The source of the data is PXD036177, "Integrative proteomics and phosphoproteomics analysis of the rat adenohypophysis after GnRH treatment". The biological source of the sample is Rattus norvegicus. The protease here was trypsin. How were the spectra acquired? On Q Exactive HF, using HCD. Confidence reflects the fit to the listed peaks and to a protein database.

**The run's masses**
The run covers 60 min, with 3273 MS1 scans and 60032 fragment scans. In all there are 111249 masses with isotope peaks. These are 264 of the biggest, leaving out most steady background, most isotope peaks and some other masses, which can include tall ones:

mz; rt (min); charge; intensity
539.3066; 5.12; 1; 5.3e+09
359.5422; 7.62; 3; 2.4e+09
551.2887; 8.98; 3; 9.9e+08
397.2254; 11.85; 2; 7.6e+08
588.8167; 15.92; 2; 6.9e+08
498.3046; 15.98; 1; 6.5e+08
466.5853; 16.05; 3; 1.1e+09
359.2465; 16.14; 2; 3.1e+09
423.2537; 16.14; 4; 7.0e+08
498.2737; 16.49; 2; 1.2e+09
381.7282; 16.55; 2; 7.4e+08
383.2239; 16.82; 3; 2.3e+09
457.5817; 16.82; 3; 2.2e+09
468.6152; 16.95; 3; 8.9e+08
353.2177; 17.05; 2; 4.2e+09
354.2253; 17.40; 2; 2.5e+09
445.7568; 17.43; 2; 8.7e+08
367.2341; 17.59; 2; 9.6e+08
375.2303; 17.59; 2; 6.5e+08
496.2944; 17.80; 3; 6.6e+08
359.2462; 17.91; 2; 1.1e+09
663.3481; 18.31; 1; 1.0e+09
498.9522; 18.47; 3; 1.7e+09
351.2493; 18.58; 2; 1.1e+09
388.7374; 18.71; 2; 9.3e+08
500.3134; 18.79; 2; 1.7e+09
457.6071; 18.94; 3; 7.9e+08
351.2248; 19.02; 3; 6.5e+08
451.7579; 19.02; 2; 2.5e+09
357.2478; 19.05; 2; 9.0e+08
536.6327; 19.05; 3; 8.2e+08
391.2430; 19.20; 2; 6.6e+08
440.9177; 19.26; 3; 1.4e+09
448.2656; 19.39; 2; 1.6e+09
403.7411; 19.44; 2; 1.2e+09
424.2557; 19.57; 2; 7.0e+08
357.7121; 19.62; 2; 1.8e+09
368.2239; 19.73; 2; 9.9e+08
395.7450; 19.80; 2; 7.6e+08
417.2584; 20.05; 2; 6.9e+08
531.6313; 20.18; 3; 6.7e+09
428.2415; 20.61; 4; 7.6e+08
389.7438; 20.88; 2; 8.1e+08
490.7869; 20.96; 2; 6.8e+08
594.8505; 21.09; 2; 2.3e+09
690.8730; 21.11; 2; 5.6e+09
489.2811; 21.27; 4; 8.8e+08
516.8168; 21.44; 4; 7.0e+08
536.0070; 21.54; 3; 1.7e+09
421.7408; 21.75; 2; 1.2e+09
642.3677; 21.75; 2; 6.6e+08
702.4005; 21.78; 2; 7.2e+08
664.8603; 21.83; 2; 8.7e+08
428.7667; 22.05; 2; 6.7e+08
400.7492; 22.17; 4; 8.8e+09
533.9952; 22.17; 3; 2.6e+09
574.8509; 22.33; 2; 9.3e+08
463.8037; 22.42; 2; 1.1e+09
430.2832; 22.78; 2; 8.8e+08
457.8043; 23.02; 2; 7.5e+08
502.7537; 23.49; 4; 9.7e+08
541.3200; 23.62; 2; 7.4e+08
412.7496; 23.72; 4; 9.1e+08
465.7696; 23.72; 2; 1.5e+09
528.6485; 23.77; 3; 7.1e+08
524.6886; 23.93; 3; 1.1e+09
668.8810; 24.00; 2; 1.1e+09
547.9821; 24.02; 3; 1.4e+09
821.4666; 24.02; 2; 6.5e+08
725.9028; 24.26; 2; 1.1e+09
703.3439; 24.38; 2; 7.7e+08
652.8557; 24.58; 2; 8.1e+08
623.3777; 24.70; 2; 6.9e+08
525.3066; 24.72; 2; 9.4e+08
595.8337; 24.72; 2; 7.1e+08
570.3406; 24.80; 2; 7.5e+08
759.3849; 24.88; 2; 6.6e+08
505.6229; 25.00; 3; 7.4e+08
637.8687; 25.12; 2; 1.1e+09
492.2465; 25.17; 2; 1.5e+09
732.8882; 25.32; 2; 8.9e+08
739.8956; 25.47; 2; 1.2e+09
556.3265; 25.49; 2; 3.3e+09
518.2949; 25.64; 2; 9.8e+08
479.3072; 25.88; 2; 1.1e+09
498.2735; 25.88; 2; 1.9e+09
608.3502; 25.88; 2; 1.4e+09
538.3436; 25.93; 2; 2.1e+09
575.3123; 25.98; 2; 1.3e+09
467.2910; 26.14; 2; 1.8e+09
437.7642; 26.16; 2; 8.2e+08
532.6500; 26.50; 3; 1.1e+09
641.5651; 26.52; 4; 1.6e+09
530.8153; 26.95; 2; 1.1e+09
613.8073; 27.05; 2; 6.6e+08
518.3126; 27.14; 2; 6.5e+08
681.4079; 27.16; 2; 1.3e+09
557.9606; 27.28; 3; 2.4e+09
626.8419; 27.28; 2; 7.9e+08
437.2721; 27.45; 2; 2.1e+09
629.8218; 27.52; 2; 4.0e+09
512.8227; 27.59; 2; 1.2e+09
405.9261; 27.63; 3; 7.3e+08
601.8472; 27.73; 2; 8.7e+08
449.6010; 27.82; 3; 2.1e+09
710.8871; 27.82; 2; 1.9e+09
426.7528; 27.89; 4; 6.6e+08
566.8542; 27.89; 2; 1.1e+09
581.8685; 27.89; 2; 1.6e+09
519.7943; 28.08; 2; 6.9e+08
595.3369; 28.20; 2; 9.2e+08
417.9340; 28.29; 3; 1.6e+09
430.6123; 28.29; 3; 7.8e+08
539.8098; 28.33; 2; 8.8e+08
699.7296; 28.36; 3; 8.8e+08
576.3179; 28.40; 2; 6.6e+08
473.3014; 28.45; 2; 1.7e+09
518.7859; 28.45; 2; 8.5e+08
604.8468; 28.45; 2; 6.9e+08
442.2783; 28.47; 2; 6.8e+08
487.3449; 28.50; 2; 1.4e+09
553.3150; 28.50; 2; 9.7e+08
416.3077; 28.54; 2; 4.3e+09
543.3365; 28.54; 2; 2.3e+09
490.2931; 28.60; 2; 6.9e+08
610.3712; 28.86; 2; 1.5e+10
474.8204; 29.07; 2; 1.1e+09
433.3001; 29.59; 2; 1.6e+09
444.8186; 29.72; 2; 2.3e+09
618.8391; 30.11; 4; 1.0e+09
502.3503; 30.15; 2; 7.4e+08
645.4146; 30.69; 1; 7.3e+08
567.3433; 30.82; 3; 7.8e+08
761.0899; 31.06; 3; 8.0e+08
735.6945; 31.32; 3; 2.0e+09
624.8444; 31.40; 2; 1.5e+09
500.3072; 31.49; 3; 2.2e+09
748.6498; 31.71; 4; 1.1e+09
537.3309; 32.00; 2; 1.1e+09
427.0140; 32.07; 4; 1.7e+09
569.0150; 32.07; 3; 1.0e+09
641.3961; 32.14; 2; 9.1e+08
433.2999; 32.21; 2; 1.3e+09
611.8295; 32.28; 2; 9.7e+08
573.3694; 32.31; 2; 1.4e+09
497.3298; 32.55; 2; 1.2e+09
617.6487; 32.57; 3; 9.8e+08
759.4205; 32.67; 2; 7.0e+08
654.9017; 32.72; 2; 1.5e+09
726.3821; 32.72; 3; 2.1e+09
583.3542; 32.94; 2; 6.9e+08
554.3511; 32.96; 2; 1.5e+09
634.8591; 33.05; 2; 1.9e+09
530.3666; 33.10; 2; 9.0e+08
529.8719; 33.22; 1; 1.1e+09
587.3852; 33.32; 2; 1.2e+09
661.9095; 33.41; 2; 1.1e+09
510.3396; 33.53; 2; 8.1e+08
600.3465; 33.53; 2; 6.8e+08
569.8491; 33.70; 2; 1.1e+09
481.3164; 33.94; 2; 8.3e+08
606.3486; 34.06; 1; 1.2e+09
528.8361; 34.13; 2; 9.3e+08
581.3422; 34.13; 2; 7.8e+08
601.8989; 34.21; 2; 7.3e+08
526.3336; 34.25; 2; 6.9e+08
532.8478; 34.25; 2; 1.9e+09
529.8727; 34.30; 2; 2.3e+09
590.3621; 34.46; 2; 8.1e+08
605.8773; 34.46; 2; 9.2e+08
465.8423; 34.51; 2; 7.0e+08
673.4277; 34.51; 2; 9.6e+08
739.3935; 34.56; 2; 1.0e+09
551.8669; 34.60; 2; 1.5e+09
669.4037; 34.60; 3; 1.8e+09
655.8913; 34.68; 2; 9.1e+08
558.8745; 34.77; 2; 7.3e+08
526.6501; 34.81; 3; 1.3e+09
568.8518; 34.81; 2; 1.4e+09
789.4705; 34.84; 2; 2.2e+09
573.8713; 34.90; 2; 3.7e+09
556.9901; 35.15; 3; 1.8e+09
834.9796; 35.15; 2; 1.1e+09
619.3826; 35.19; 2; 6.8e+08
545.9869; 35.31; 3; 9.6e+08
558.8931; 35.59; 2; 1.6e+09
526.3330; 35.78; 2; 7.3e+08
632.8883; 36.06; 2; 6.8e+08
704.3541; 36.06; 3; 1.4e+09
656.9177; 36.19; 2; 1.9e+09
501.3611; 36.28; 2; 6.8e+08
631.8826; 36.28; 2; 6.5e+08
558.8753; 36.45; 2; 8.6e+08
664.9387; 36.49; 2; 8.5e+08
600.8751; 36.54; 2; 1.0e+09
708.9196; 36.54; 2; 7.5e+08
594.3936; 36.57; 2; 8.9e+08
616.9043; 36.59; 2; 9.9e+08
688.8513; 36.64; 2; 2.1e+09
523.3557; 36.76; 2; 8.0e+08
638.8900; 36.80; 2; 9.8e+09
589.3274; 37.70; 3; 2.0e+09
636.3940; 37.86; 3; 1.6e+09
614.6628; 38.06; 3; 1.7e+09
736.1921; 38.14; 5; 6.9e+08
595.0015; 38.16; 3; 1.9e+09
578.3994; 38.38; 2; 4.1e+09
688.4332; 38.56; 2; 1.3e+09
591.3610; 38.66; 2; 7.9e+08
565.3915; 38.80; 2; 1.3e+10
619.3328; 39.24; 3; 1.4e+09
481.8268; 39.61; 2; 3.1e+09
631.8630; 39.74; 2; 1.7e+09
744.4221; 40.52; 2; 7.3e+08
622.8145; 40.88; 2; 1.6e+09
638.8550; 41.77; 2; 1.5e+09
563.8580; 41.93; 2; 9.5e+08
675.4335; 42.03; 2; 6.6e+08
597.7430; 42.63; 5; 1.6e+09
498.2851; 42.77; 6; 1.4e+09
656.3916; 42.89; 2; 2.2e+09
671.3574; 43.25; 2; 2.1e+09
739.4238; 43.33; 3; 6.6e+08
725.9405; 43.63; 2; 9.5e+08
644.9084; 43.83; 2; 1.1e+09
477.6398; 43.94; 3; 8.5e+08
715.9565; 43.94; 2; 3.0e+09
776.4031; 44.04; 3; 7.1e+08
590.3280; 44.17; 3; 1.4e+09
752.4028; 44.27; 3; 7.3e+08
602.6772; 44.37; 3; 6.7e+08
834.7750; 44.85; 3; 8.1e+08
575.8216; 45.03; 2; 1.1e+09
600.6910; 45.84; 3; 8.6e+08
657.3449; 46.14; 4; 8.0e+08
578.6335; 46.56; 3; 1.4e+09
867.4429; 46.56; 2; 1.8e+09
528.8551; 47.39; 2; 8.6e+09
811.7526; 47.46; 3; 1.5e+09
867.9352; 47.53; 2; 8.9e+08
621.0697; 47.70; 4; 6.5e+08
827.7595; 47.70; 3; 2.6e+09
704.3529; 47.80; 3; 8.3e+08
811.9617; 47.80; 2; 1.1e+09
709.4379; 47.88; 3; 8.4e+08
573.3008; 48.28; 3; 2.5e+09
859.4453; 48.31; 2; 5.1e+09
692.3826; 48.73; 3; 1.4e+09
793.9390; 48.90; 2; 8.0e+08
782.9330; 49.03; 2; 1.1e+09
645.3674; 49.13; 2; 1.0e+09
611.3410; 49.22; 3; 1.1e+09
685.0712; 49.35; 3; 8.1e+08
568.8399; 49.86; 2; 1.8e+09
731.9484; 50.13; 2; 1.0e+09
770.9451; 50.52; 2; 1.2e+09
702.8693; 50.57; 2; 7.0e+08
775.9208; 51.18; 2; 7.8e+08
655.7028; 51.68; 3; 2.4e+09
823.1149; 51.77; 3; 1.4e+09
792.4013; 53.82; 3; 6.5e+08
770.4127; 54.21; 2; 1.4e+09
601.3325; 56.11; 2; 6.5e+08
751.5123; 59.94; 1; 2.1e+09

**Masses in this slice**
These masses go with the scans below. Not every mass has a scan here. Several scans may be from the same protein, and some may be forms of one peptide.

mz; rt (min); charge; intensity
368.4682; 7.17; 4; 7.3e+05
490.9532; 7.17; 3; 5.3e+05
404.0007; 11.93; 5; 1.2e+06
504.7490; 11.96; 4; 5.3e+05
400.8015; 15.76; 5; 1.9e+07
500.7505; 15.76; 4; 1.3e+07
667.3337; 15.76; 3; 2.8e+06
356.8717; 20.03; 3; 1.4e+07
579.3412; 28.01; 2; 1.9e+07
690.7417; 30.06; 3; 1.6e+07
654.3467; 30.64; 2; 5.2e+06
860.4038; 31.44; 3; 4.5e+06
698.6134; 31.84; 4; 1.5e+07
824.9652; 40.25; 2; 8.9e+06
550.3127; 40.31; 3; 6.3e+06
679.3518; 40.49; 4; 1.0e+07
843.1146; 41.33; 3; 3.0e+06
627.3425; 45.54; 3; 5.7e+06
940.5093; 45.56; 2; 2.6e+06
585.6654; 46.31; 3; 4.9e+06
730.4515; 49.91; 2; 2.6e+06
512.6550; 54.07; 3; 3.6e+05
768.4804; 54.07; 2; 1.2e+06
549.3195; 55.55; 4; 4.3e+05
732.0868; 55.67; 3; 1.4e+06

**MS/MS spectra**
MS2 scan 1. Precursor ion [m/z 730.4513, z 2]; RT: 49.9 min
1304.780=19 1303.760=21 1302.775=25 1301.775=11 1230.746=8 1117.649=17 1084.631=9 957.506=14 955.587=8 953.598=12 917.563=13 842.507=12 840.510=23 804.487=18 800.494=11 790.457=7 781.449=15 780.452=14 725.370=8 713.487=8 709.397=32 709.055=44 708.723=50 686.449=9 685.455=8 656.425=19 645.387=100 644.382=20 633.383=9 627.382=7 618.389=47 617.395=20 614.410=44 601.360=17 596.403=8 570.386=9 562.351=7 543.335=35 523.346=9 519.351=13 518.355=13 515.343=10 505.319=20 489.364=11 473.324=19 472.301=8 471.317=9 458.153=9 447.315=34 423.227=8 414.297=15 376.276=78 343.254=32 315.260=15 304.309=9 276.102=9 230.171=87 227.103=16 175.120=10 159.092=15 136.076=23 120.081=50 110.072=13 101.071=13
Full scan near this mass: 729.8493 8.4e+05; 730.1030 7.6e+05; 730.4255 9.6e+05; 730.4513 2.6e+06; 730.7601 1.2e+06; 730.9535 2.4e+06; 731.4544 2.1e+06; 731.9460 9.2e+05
Best candidate: [+229.1629]-LAELWLEK[+229.1629]
Reliability: very high, 99%
Fragment assignments: 230.171 is tag ion | 376.276 is y1 | 543.335 is b3 | 343.254 is b1 | 505.319 is y2 | 656.425 is b4 | 804.487 is y4 | 1117.649 is y7 | 315.260 is a1 | 159.092 is imm. W | 414.297 is b2 | 917.563 is y5 | 842.507 is b5 | 515.343 is a3 | 1084.631 is b7 | 955.587 is b6

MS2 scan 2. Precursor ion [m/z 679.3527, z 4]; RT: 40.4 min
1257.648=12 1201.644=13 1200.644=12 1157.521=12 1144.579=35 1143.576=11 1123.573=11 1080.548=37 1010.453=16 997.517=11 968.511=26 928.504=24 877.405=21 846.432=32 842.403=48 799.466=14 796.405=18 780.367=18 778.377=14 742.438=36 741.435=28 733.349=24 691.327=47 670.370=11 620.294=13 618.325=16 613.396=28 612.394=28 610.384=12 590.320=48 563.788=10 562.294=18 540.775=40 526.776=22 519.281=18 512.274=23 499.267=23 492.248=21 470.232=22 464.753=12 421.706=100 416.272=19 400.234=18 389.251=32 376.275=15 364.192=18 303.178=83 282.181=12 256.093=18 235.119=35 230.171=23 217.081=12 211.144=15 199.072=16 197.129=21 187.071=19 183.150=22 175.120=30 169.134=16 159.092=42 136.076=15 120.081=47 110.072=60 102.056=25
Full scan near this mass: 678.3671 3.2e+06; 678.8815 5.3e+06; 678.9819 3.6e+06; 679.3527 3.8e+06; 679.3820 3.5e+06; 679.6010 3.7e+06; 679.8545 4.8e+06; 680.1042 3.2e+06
Best candidate: [+229.1629]-SAMAHDPIAPVLSDPHLDTVDQR
Reliability: very high, 99%
Fragment assignments: 421.706 is b6++ | 303.178 is y2 | 110.072 is imm. H | 842.403 is b6 | 590.320 is b4 | 540.775 is y9++ | 1080.548 is y9 | 235.119 is internal PH | 846.432 is y7 | 175.120 is y1 | 733.349 is y6 | 499.267 is y4-H2O | 512.274 is internal PVLSD | 230.171 is tag ion | 183.150 is internal PI-CO | 470.232 is b7++ | 526.776 is b8++ | 197.129 is internal PV | 492.248 is y8++ | 562.294 is b9++ | 364.192 is b5++ | 519.281 is b3 | 796.405 is y14++ | 169.134 is internal PV-CO | 618.325 is y5 | 199.072 is internal DT-H2O | 211.144 is internal PI | 282.181 is internal PIA | 217.081 is internal DT | 1123.573 is b9
Further peaks fit a co-eluting peptide: [+229.1629]-ETC[+57.0215]AWFTENYEQAR, 3+, precursor 678.65. Ions: 620.294 is b3 | 691.327 is b4 | 780.367 is y6 | 877.405 is b5 | 1010.453 is y8 | 1157.521 is y9

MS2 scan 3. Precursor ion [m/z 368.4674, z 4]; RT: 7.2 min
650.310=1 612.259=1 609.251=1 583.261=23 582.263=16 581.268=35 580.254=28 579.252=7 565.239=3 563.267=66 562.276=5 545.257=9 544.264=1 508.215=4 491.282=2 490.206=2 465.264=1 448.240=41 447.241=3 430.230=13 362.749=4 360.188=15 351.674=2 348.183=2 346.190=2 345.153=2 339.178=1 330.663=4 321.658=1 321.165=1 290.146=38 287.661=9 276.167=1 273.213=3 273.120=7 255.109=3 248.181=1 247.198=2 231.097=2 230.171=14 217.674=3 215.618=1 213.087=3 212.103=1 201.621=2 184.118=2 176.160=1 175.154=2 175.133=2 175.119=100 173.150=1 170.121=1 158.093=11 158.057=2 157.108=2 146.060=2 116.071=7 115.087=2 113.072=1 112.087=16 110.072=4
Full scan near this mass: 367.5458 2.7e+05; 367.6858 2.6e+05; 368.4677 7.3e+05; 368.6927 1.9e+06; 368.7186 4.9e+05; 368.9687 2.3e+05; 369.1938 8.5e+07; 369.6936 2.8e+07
Best candidate: [+229.1629]-HK[+229.1629]PGSTETR
Reliability: very high, 98%
Fragment assignments: 175.119 is y1 | 112.087 is imm. R-NH3 | 230.171 is tag ion | 158.093 is y1-NH3 | 110.072 is imm. H | 362.749 is b2++ | 184.118 is b1++ | 157.108 is y1-H2O | 276.167 is y2 | 650.310 is y6

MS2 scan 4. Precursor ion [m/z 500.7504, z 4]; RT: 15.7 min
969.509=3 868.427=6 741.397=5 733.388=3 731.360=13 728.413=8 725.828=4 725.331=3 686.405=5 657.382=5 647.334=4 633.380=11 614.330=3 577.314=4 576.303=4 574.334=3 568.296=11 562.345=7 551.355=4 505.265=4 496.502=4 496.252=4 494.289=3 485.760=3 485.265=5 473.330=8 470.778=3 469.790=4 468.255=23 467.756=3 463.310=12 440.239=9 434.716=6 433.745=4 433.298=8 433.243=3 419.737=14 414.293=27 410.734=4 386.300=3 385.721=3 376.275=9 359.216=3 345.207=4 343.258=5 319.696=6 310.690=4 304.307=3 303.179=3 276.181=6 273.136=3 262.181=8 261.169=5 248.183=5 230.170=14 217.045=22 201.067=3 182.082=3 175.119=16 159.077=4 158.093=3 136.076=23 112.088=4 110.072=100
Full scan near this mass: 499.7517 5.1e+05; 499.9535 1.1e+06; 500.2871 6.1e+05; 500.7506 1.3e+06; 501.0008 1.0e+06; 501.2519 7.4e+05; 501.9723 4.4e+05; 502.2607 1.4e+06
Best candidate: [+229.1629]-LAHSAEMYHYQHQR
Reliability: very high, 99%
Fragment assignments: 110.072 is imm. H | 414.293 is b2 | 136.076 is imm. Y | 175.119 is y1 | 230.170 is tag ion | 419.737 is b6++ | 731.360 is y5 | 568.296 is y4 | 440.239 is y3 | 276.181 is b3++ | 319.696 is b4++ | 868.427 is y6 | 434.716 is y6++ | 343.258 is b1 | 485.265 is b7++ | 725.828 is y11++ iso1 | 496.502 is precursor-NH3++++ | 159.077 is internal SA | 496.252 is precursor-H2O++++ | 310.690 is b4-H2O++ | 551.355 is b3 | 410.734 is b6-H2O++ | 112.088 is imm. R-NH3 | 386.300 is a2 | 158.093 is y1-NH3 | 303.179 is y2 | 725.331 is y11++ | 969.509 is b7

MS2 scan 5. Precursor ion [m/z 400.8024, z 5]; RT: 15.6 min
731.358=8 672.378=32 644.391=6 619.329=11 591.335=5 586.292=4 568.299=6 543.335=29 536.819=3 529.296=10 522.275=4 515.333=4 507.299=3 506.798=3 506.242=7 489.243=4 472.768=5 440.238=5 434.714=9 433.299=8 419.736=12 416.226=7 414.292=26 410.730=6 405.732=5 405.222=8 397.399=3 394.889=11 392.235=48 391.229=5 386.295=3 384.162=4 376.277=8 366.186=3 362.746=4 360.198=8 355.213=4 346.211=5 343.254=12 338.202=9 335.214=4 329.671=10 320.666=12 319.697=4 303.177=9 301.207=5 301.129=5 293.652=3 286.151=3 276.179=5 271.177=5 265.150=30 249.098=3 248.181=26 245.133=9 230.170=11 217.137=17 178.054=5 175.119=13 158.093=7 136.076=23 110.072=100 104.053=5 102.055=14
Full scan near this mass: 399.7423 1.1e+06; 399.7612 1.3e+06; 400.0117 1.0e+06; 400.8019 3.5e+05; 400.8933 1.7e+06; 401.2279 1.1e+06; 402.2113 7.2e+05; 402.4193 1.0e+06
The same neutral mass as scan 4, in a different charge state and at about the same time. The peaks in common include that scan's b4++, b6++, y1, y2, y3, y4, y5 and y6++.
Best candidate: [+229.1629]-LAHSAEMYHYQHQR
Reliability: very high, 99%
Fragment assignments: 110.072 is imm. H | 414.292 is b2 | 136.076 is imm. Y | 102.055 is imm. E | 175.119 is y1 | 419.736 is b6++ | 343.254 is b1 | 230.170 is tag ion | 303.177 is y2 | 434.714 is y6++ | 731.358 is y5 | 158.093 is y1-NH3 | 410.730 is b6-H2O++ | 568.299 is y4 | 440.238 is y3 | 276.179 is b3++ | 104.053 is imm. M | 346.211 is b5-H2O++ | 319.697 is b4++ | 355.213 is b5++ | 397.399 is precursor-NH3^5 | 286.151 is y2-NH3 | 386.295 is a2 | 366.186 is y5++

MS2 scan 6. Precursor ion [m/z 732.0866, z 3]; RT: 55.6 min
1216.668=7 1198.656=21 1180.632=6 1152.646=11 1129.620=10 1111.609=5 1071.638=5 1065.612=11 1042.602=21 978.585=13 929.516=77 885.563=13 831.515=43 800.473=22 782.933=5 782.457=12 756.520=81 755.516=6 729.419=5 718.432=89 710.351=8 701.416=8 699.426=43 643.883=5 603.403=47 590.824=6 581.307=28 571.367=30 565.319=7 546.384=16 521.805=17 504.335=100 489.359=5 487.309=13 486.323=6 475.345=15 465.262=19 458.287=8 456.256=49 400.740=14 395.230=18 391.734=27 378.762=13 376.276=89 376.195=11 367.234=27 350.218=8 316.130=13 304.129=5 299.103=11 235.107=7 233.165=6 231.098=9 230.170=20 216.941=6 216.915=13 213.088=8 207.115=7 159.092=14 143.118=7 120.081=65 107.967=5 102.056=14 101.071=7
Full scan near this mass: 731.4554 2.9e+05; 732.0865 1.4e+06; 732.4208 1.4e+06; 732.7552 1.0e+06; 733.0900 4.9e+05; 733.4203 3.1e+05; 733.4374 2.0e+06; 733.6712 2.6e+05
Best candidate: [+229.1629]-DLLQTELSSFLDVQK[+229.1629]
Reliability: very high, 99%
Fragment assignments: 504.335 is y2 | 376.276 is y1 | 718.432 is y4 | 929.516 is b6 | 120.081 is imm. F | 603.403 is y3 | 831.515 is y5 | 699.426 is b4 | 571.367 is b3 | 800.473 is b5 | 1042.602 is b7 | 1198.656 is b9-H2O | 230.170 is tag ion | 102.056 is imm. E | 487.309 is y2-NH3 | 978.585 is y6 | 782.457 is b5-H2O | 1152.646 is y8 | 1065.612 is y7 | 231.098 is internal TE | 458.287 is b2 | 213.088 is internal TE-H2O | 235.107 is internal SF | 207.115 is internal SF-CO | 1216.668 is b9 | 101.071 is imm. Q | 486.323 is y2-H2O

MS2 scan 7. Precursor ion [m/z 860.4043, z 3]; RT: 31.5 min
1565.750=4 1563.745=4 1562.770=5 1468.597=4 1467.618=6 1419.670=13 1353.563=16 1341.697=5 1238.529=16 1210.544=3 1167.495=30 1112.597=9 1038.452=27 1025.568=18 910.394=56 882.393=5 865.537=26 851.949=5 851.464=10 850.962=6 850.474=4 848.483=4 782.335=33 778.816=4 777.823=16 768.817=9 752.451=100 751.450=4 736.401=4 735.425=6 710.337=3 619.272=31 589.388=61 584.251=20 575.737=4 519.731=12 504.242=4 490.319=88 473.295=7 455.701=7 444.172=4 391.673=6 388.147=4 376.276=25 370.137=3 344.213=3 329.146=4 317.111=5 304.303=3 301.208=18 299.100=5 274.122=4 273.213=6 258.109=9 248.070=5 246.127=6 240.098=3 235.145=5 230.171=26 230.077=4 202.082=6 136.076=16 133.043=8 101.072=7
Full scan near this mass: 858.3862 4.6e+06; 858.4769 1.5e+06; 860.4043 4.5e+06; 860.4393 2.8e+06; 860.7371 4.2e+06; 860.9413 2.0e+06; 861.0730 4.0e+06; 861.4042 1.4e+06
Best candidate: [+229.1629]-NC[+57.0215]DYQQEADNSC[+57.0215]IYVNK[+229.1629]
Reliability: very high, 99%
Fragment assignments: 752.451 is y4 | 490.319 is y2 | 589.388 is y3 | 910.394 is b5 | 782.335 is b4 | 619.272 is b3 | 1167.495 is b7 | 1038.452 is b6 | 865.537 is y5 | 230.171 is tag ion | 376.276 is y1 | 1025.568 is y6 | 1238.529 is b8 | 136.076 is imm. Y | 1353.563 is b9 | 258.109 is internal QE | 1112.597 is y7 | 133.043 is imm. C(cam) | 473.295 is y2-NH3 | 101.072 is imm. Q | 735.425 is y4-NH3 | 202.082 is internal NS | 246.127 is internal C[+57.0215]I-CO | 317.111 is internal DNS | 882.393 is a5 | 299.100 is internal DNS-H2O | 248.070 is internal SC[+57.0215] | 230.077 is internal DN | 274.122 is internal C[+57.0215]I | 388.147 is internal ADNS | 504.242 is b2 | 329.146 is internal QEA | 444.172 is internal QEAD | 240.098 is internal QE-H2O | 344.213 is b1 | 1210.544 is a8

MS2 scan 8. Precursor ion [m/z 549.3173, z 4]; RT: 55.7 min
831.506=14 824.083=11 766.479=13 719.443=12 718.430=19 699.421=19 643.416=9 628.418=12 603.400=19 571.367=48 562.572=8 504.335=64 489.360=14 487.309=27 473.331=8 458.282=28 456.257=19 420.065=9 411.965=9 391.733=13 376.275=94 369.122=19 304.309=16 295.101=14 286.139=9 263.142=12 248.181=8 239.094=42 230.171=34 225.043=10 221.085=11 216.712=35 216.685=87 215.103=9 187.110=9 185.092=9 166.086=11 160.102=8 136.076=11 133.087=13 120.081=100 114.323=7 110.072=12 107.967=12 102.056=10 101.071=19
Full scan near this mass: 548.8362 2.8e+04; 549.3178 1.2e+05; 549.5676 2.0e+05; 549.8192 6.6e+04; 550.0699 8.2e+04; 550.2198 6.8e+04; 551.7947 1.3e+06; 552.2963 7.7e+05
The same neutral mass as scan 6, in a different charge state and at about the same time. Shared peaks include that scan's b2, b3, b4, y1, y2, y3, y4 and y5.
Best candidate: [+229.1629]-DLLQTELSSFLDVQK[+229.1629]
Reliability: very high, 99%
Fragment assignments: 120.081 is imm. F | 376.275 is y1 | 504.335 is y2 | 571.367 is b3 | 230.171 is tag ion | 458.282 is b2 | 487.309 is y2-NH3 | 101.071 is imm. Q | 718.430 is y4 | 603.400 is y3 | 699.421 is b4 | 831.506 is y5 | 102.056 is imm. E | 187.110 is internal DV-CO | 215.103 is internal DV

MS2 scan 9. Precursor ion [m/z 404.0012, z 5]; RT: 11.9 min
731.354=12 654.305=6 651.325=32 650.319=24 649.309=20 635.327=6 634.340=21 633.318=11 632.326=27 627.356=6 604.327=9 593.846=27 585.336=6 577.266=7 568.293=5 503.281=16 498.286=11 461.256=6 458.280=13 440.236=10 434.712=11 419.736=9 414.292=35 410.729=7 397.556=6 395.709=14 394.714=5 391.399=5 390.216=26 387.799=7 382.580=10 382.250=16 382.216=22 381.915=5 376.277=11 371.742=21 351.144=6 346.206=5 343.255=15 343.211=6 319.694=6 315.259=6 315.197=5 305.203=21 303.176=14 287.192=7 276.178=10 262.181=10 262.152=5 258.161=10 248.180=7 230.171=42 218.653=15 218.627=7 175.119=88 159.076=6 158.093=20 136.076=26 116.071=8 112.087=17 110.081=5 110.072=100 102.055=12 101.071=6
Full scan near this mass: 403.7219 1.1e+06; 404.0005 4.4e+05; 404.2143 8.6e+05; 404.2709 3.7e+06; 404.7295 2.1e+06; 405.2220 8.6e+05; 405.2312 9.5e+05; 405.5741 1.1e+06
Relative to scan 5, the neutral mass is about 15.99 Da heavier. Shared peaks include that scan's b4++, b6++, y1, y2, y3, y4, y5 and y6++.
Best candidate: [+229.1629]-LAHSAEM[+15.9949]YHYQHQR
Reliability: very high, 99%
Fragment assignments: 110.072 is imm. H | 175.119 is y1 | 230.171 is tag ion | 414.292 is b2 | 136.076 is imm. Y | 158.093 is y1-NH3 | 112.087 is imm. R-NH3 | 343.255 is b1 | 303.176 is y2 | 731.354 is y5 | 102.055 is imm. E | 434.712 is y6++ | 440.236 is y3 | 276.178 is b3++ | 419.736 is b6++ | 410.729 is b6-H2O++ | 101.071 is imm. Q | 315.259 is a1 | 319.694 is b4++ | 346.206 is b5-H2O++ | 568.293 is y4

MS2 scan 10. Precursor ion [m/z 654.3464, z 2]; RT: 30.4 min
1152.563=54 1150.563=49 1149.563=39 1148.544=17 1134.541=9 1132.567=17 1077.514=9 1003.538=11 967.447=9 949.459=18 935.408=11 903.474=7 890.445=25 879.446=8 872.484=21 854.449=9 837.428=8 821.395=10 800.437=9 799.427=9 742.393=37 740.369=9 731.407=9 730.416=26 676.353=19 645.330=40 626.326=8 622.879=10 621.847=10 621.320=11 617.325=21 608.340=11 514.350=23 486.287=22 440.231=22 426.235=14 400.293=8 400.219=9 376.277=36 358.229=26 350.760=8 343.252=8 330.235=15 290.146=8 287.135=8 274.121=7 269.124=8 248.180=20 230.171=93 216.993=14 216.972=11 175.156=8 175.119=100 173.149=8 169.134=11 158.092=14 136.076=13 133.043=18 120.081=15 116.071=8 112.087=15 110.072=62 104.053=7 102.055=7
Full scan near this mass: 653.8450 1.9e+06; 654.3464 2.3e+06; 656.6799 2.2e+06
Best candidate: [+229.1629]-QQMLC[+57.0215]LER with an M+1 precursor
Reliability: very high, 99%
Fragment assignments: 175.119 is y1 | 230.171 is tag ion | 645.330 is precursor-NH3++ | 358.229 is b1 | 730.416 is b4 | 890.445 is b5 | 486.287 is b2 | 617.325 is b3 | 949.459 is y7 | 133.043 is imm. C(cam) | 1132.567 is b7 | 330.235 is a1 | 112.087 is imm. R-NH3 | 158.092 is y1-NH3 | 1003.538 is b6 | 821.395 is y6 | 400.219 is y3-NH3 | 287.135 is y2-NH3 | 104.053 is imm. M | 102.055 is imm. E

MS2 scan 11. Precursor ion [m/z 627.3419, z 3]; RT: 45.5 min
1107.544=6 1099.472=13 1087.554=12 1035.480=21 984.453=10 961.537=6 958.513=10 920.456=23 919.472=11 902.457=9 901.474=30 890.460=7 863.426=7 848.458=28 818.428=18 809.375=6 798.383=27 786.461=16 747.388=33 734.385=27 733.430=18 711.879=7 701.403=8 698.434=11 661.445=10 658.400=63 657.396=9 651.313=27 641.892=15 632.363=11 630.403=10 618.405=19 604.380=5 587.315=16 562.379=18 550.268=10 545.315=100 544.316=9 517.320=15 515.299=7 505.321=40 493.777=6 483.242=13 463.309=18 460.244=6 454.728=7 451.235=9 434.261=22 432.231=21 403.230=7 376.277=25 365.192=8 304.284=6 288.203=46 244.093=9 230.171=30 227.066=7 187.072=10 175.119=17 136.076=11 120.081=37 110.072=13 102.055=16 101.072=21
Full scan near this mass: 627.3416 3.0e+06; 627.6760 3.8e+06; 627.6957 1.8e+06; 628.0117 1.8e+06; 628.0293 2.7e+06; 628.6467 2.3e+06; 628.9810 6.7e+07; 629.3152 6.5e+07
Best candidate: [+229.1629]-GFPTDATLDDIK[+229.1629]E
Reliability: very high, 99%
Fragment assignments: 505.321 is y2 | 120.081 is imm. F | 747.388 is b5 | 230.171 is tag ion | 901.474 is b7-H2O | 848.458 is y5 | 434.261 is b2 | 618.405 is y3 | 733.430 is y4 | 818.428 is b6 | 102.055 is imm. E | 919.472 is b7 | 632.363 is b4 | 701.403 is internal DDIK[+229.1629] | 961.537 is y6

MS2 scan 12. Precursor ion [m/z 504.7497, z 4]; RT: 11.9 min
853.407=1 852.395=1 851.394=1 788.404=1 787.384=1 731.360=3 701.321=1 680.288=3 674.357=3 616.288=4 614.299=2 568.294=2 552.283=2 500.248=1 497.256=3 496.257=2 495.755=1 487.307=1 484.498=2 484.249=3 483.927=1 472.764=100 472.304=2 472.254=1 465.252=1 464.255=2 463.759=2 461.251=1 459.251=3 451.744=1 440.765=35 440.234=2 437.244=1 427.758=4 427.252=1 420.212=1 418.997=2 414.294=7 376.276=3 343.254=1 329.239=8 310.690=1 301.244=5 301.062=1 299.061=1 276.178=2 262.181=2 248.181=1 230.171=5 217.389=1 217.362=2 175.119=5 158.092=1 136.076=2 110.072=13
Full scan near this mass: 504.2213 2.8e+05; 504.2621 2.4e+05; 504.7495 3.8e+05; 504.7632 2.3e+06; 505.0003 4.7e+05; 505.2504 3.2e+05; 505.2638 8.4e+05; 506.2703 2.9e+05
Same neutral mass as scan 9, in a different charge state and at about the same time. The peaks in common include that scan's b1, b2, b3++, y1, y3, y4 and y5.
Best candidate: [+229.1629]-LAHSAEM[+15.9949]YHYQHQR
Reliability: very high, 99%
Fragment assignments: 110.072 is imm. H | 414.294 is b2 | 175.119 is y1 | 230.171 is tag ion | 731.360 is y5 | 484.249 is b7-H2O++ | 276.178 is b3++ | 568.294 is y4 | 440.234 is y3 | 136.076 is imm. Y | 343.254 is b1 | 852.395 is y6-NH3 iso1 | 310.690 is b4-H2O++ | 851.394 is y6-NH3 | 500.248 is precursor-H2O++++ | 158.092 is y1-NH3

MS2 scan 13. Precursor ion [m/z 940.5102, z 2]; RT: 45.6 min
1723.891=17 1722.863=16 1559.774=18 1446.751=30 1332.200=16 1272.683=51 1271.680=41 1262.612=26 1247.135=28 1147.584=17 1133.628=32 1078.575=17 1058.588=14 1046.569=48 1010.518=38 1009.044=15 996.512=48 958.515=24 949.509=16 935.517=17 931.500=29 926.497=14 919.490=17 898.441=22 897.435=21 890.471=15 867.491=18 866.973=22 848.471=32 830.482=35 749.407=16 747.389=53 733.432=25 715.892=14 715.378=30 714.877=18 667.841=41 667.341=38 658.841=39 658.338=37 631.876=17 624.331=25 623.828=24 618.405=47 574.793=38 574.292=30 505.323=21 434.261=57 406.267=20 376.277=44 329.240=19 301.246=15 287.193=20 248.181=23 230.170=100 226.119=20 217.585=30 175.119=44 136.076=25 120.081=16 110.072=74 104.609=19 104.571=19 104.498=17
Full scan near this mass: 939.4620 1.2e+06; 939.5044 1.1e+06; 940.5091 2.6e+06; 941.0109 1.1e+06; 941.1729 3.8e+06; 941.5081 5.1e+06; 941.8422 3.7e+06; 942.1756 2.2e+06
Same neutral mass as scan 11, at another charge and at about the same time. Shared peaks include that scan's b2, b5, y2, y3 and y4.
Best candidate: [+229.1629]-GFPTDATLDDIK[+229.1629]E
Reliability: very high, 99%
Fragment assignments: 230.170 is tag ion | 434.261 is b2 | 747.389 is b5 | 618.405 is y3 | 1133.628 is y8 | 715.378 is y11-H2O++ iso1 | 1446.751 is y11 | 931.500 is precursor-H2O++ | 1262.612 is b10 | 733.432 is y4 | 866.973 is b12++ | 505.323 is y2 | 287.193 is b1 | 406.267 is a2 | 714.877 is y11-H2O++ | 1147.584 is b9 | 120.081 is imm. F

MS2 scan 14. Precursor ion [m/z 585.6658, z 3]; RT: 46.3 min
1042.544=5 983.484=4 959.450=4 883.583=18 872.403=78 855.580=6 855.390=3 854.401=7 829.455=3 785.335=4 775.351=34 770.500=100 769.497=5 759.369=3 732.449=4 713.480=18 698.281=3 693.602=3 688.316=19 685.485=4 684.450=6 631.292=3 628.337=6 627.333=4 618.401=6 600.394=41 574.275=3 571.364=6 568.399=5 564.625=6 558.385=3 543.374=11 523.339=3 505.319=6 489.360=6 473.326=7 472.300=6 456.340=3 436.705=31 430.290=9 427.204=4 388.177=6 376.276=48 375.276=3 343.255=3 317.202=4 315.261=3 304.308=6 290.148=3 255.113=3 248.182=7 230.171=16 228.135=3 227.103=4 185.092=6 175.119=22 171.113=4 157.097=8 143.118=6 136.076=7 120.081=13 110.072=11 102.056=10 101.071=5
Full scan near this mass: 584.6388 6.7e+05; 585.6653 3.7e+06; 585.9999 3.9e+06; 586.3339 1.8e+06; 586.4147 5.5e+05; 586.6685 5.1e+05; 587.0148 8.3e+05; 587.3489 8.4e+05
Best candidate: [+229.1629]-SLLGLGLPSGGFHDR
Reliability: very high, 99%
Fragment assignments: 770.500 is b6 | 872.403 is y8 | 600.394 is b4 | 775.351 is y7 | 436.705 is y8++ | 175.119 is y1 | 688.316 is y6 | 883.583 is b7 | 713.480 is b5 | 230.171 is tag ion | 120.081 is imm. F | 110.072 is imm. H | 543.374 is b3 | 430.290 is b2 | 157.097 is internal PS-CO | 854.401 is y8-H2O | 185.092 is internal PS | 143.118 is internal LG-CO | 388.177 is y7++ | 685.485 is a5 | 427.204 is y3 | 317.202 is b1 | 171.113 is internal LG | 855.390 is y8-NH3 | 228.135 is internal GLG | 631.292 is y5 | 574.275 is y4 | 290.148 is y2

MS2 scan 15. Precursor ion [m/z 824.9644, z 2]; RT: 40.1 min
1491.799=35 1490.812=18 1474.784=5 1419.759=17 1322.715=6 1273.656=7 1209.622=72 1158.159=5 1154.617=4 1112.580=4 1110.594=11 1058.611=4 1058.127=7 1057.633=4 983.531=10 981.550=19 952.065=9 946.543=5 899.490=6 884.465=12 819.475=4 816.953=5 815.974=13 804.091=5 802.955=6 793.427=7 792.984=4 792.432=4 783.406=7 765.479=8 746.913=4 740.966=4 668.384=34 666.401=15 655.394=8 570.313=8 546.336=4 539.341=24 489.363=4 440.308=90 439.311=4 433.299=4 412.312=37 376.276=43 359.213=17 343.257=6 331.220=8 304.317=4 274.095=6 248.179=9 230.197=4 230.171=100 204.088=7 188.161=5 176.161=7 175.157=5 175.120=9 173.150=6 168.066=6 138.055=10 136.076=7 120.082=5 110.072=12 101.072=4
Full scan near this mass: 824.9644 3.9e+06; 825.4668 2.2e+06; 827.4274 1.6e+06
Best candidate: [+229.1629]-PLPEVTDEYK[+229.1629]
Reliability: very high, 99%
Fragment assignments: 230.171 is tag ion | 440.308 is b2 | 1209.622 is y8 | 376.276 is y1 | 412.312 is a2 | 668.384 is y3 | 539.341 is y2 | 981.550 is b7 | 666.401 is b4 | 815.974 is precursor-H2O++ | 884.465 is y5 | 1110.594 is b8 | 983.531 is y6 | 765.479 is b5 | 783.406 is y4 | 136.076 is imm. Y | 1273.656 is b9 | 1322.715 is y9 | 1112.580 is y7

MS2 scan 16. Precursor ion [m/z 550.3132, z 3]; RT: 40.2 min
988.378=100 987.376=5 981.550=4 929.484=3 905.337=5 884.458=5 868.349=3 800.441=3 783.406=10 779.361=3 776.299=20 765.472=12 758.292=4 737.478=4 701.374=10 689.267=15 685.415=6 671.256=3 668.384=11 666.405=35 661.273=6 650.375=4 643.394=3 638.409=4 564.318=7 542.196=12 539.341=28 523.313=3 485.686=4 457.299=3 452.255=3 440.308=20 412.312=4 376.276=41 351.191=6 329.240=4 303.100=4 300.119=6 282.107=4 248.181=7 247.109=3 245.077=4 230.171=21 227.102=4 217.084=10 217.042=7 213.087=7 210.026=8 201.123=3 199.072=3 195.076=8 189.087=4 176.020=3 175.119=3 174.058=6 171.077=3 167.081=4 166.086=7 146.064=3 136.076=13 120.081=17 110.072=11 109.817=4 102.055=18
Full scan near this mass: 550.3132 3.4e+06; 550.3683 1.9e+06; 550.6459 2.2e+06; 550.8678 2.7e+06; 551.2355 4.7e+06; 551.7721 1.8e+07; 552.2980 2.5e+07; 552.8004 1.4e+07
The same neutral mass as scan 15, at another charge and at about the same time. Shared peaks include that scan's b4, b5, b7, y1, y2, y3, y4 and y5.
Best candidate: [+229.1629]-PLPEVTDEYK[+229.1629]
Reliability: very high, 99%
Fragment assignments: 376.276 is y1 | 666.405 is b4 | 539.341 is y2 | 230.171 is tag ion | 440.308 is b2 | 102.055 is imm. E | 136.076 is imm. Y | 765.472 is b5 | 668.384 is y3 | 783.406 is y4 | 884.458 is y5 | 650.375 is y3-H2O | 638.409 is a4 | 412.312 is a2 | 981.550 is b7 | 737.478 is a5

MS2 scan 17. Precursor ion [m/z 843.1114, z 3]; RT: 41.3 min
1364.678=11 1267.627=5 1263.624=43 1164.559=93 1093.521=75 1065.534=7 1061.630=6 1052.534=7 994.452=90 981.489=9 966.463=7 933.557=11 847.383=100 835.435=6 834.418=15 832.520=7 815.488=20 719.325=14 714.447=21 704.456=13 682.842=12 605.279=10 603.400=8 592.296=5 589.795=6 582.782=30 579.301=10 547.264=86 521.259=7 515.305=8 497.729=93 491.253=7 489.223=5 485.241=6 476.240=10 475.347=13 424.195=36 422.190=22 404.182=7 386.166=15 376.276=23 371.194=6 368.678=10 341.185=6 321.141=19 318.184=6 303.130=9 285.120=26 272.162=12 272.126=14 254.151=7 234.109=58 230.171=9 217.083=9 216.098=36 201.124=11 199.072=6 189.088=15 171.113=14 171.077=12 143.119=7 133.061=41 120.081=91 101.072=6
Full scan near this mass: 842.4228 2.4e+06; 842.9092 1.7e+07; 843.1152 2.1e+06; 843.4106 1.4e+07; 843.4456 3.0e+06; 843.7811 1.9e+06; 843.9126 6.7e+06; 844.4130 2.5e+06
Best candidate: [+229.1629]-DSFPSAFASGAAQQTQTQVK[+229.1629]
Reliability: very high, 99%
Fragment assignments: 120.081 is imm. F | 376.276 is y1 | 815.488 is y5-NH3 | 834.418 is b6 | 475.347 is y2 | 704.456 is y4 | 933.557 is y6 | 579.301 is b3 | 230.171 is tag ion | 981.489 is b7 | 603.400 is y3 | 1052.534 is b8 | 832.520 is y5 | 101.072 is imm. Q | 1061.630 is y7 | 1267.627 is b11

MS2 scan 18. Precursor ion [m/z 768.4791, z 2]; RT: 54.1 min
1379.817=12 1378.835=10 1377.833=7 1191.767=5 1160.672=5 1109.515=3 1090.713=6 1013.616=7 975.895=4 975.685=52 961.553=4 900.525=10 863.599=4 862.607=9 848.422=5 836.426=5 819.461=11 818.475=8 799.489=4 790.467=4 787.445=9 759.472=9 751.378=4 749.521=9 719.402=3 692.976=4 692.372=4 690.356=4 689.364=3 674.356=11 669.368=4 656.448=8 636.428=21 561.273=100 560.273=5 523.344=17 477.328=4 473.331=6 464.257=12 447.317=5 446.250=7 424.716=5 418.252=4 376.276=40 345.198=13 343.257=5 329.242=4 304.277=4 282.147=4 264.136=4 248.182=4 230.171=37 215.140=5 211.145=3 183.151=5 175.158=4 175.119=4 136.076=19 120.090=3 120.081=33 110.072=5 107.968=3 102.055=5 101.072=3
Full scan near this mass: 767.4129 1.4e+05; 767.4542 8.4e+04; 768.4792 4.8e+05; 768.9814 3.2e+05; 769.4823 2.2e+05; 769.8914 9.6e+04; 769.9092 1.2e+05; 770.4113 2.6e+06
Best candidate: [+229.1629]-DTN[+0.9840]LLILFK[+229.1629]
Reliability: very high, 99%
Fragment assignments: 561.273 is b3 | 975.685 is y6 | 376.276 is y1 | 230.171 is tag ion | 120.081 is imm. F | 636.428 is y3 | 523.344 is y2 | 345.198 is b1 | 674.356 is b4 | 900.525 is b6 | 749.521 is y4 | 787.445 is b5 | 862.607 is y5 | 759.472 is precursor-H2O++ | 446.250 is b2 | 1013.616 is b7 | 1090.713 is y7 | 1191.767 is y8 | 1160.672 is b8 | 418.252 is a2

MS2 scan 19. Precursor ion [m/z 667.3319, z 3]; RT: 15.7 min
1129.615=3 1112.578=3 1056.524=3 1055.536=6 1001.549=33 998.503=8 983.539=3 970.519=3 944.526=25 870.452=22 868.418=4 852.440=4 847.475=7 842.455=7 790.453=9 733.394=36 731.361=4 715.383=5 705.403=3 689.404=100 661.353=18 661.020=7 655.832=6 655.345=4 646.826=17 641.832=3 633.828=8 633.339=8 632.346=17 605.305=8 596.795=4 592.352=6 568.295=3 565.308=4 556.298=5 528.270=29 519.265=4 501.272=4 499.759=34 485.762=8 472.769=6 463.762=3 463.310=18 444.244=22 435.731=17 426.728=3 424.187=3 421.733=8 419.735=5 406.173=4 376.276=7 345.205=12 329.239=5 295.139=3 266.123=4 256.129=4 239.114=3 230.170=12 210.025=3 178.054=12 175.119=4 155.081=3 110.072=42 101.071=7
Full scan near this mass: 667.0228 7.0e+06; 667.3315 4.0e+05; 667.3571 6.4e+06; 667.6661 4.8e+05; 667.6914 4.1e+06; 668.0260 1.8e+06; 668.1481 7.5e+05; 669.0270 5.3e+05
The same neutral mass as scan 4, in a different charge state and at about the same time. Shared peaks include that scan's b6++, y1, y4, y5 and y6.
Best candidate: [+229.1629]-LAHSAEMYHYQHQR
Reliability: high, 90%
Fragment assignments: 110.072 is imm. H | 230.170 is tag ion | 101.071 is imm. Q | 419.735 is b6++ | 731.361 is y5 | 868.418 is y6 | 175.119 is y1 | 568.295 is y4
Further peaks fit a co-eluting peptide: [+229.1629]-VSSETHQGPGTPESK[+229.1629], 3+, precursor 667.02. Ions: 376.276 is y1 | 463.310 is y2 | 592.352 is y3 | 632.346 is b4 | 689.404 is y4 | 733.394 is b5 | 790.453 is y5 | 847.475 is y6 | 870.452 is b6 | 944.526 is y7 | 1001.549 is y8 | 1055.536 is b8

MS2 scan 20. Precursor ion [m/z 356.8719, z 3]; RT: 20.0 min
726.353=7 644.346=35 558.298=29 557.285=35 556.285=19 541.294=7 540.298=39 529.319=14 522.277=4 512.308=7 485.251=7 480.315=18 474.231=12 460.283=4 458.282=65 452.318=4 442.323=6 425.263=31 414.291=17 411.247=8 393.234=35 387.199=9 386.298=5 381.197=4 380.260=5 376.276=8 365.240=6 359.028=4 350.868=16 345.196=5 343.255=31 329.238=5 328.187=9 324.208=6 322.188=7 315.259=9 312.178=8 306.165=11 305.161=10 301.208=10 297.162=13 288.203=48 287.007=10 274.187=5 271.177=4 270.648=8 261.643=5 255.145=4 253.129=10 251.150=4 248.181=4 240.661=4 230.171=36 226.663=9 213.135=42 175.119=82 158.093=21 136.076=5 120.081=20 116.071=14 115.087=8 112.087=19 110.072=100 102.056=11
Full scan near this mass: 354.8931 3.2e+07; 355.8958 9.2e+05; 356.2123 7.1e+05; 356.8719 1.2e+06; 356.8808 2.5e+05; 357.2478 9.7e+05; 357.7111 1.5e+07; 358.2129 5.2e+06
Best candidate: [+229.1629]-LDADHLR
Reliability: very high, 99%
Fragment assignments: 110.072 is imm. H | 175.119 is y1 | 458.282 is b2 | 288.203 is y2 | 213.135 is y3++ | 230.171 is tag ion | 644.346 is b4 | 343.255 is b1 | 425.263 is y3 | 158.093 is y1-NH3 | 112.087 is imm. R-NH3 | 350.868 is precursor-H2O+++ | 529.319 is b3 | 297.162 is y5-H2O++ | 306.165 is y5++ | 315.259 is a1 | 270.648 is y4++ | 726.353 is y6 | 261.643 is y4-H2O++ | 271.177 is y2-NH3 | 522.277 is y4-H2O | 251.150 is internal HL

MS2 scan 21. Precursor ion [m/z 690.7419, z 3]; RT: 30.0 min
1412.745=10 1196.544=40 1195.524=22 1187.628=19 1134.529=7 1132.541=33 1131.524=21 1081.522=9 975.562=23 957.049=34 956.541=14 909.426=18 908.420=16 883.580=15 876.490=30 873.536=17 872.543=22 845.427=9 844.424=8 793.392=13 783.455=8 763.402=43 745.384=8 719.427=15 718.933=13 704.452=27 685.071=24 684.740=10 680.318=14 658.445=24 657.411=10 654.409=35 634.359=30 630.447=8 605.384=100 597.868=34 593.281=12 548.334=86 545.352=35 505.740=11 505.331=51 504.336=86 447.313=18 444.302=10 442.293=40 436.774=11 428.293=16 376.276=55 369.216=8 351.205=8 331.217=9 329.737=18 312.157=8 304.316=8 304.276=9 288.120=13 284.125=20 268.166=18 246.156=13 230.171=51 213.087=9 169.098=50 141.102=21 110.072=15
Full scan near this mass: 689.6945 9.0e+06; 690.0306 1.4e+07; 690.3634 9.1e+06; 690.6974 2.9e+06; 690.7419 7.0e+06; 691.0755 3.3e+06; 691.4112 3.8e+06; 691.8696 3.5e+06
Best candidate: [+229.1629]-AK[+229.1629]PQPDVLEEEK[+229.1629]
Reliability: very high, 99%
Fragment assignments: 548.334 is b6++ | 376.276 is y1 | 230.171 is tag ion | 763.402 is y4 | 442.293 is b4++ | 654.409 is b8++ | 597.868 is b7++ | 634.359 is y3 | 876.490 is y5 | 685.071 is precursor-NH3+++ | 975.562 is y6 | 1187.628 is y8 | 329.737 is b2++ | 883.580 is b4 | 718.933 is b9++ | 1412.745 is y10 | 684.740 is precursor-H2O+++ | 312.157 is internal PDV | 783.455 is b10++
Further peaks fit a co-eluting peptide: [+229.1629]-M[+15.9949]SESLDTADPAVTGAK[+229.1629], 3+, precursor 689.69. Ions: 447.313 is y2 | 504.336 is y3 | 593.281 is b3 | 605.384 is y4 | 680.318 is b4 | 704.452 is y5 | 872.543 is y7 | 908.420 is b6

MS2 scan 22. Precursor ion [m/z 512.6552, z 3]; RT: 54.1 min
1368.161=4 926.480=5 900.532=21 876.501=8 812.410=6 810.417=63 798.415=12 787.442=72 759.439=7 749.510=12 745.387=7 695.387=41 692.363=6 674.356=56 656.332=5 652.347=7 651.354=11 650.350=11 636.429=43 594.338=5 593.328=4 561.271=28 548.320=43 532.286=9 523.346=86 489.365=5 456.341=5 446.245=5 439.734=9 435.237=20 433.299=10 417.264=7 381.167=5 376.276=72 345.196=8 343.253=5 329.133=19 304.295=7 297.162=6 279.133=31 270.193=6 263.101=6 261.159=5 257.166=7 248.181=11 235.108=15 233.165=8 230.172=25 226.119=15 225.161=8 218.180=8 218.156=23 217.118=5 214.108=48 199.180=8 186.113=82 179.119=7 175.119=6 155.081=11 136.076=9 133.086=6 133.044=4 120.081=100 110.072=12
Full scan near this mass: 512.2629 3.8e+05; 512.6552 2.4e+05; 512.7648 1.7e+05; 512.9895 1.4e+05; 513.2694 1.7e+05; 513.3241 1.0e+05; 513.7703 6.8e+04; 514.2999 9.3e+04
Same neutral mass as scan 18, at another charge and at about the same time. Shared peaks include that scan's b3, b4, b5, b6, y1, y2, y3 and y4.
Best candidate: [+229.1629]-DTN[+0.9840]LLILFK[+229.1629]
Reliability: very high, 99%
Fragment assignments: 120.081 is imm. F | 523.346 is y2 | 787.442 is b5 | 376.276 is y1 | 674.356 is b4 | 636.429 is y3 | 561.271 is b3 | 230.172 is tag ion | 900.532 is b6 | 749.510 is y4 | 345.196 is b1 | 233.165 is internal LF-CO | 261.159 is internal LF | 446.245 is b2

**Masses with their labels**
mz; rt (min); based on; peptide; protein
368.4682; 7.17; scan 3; [+229.1629]-HK[+229.1629]PGSTETR; Ssb
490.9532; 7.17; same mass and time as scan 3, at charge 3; [+229.1629]-HK[+229.1629]PGSTETR; Ssb
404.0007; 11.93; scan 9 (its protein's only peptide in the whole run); [+229.1629]-LAHSAEM[+15.9949]YHYQHQR; Npdc1 (rests on one peptide)
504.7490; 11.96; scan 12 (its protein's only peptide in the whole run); [+229.1629]-LAHSAEM[+15.9949]YHYQHQR; Npdc1 (rests on one peptide)
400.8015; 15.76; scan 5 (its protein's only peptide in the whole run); [+229.1629]-LAHSAEMYHYQHQR; Npdc1 (rests on one peptide)
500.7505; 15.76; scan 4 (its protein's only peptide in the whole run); [+229.1629]-LAHSAEMYHYQHQR; Npdc1 (rests on one peptide)
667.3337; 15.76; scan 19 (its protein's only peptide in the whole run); [+229.1629]-LAHSAEMYHYQHQR; Npdc1 (rests on one peptide)
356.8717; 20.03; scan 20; [+229.1629]-LDADHLR; Arap1
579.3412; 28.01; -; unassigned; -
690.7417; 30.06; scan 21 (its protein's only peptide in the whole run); [+229.1629]-AK[+229.1629]PQPDVLEEEK[+229.1629]; Tmem192 (rests on one peptide)
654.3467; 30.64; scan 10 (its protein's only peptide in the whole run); [+229.1629]-QQMLC[+57.0215]LER with an M+1 precursor; Npdc1 (rests on one peptide)
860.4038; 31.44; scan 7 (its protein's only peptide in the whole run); [+229.1629]-NC[+57.0215]DYQQEADNSC[+57.0215]IYVNK[+229.1629]; Polr2i (rests on one peptide)
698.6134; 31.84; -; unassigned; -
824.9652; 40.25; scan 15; [+229.1629]-PLPEVTDEYK[+229.1629]; Ssb
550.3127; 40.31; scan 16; [+229.1629]-PLPEVTDEYK[+229.1629]; Ssb
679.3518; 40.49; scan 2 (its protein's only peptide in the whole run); [+229.1629]-SAMAHDPIAPVLSDPHLDTVDQR; Fam20b (rests on one peptide)
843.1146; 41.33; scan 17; [+229.1629]-DSFPSAFASGAAQQTQTQVK[+229.1629]; Synrg
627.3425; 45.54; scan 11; [+229.1629]-GFPTDATLDDIK[+229.1629]E; Ssb
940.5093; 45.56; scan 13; [+229.1629]-GFPTDATLDDIK[+229.1629]E; Ssb
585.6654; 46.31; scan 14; [+229.1629]-SLLGLGLPSGGFHDR; Arap1
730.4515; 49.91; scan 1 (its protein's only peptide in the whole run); [+229.1629]-LAELWLEK[+229.1629]; Chsy3 (rests on one peptide)
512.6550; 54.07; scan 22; [+229.1629]-DTN[+0.9840]LLILFK[+229.1629]; Ssb
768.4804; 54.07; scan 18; [+229.1629]-DTN[+0.9840]LLILFK[+229.1629]; Ssb
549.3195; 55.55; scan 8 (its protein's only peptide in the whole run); [+229.1629]-DLLQTELSSFLDVQK[+229.1629]; S100a1 (rests on one peptide)
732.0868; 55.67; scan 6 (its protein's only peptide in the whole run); [+229.1629]-DLLQTELSSFLDVQK[+229.1629]; S100a1 (rests on one peptide)

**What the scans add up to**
- Scans 3, 11, 13, 15, 16, 18 and 22: 4 peptides of Lupus La protein homolog (Ssb, P38656). These scans cover residues 96-105, 117-129, 177-185 and 215-223 of its 415 residues.
- Scans 4, 5, 9, 10, 12 and 19: 2 peptides of Neural proliferation differentiation and control protein 1 (Npdc1, F7EWX9). These scans cover residues 248-269 of its 373 residues.
- Scans 14 and 20: 2 peptides of Arf-GAP with Rho-GAP domain, ANK repeat and PH domain-containing protein 1 (Arap1, A0A8I6AQA1). These scans cover residues 355-361 and 1292-1306 of its 1454 residues.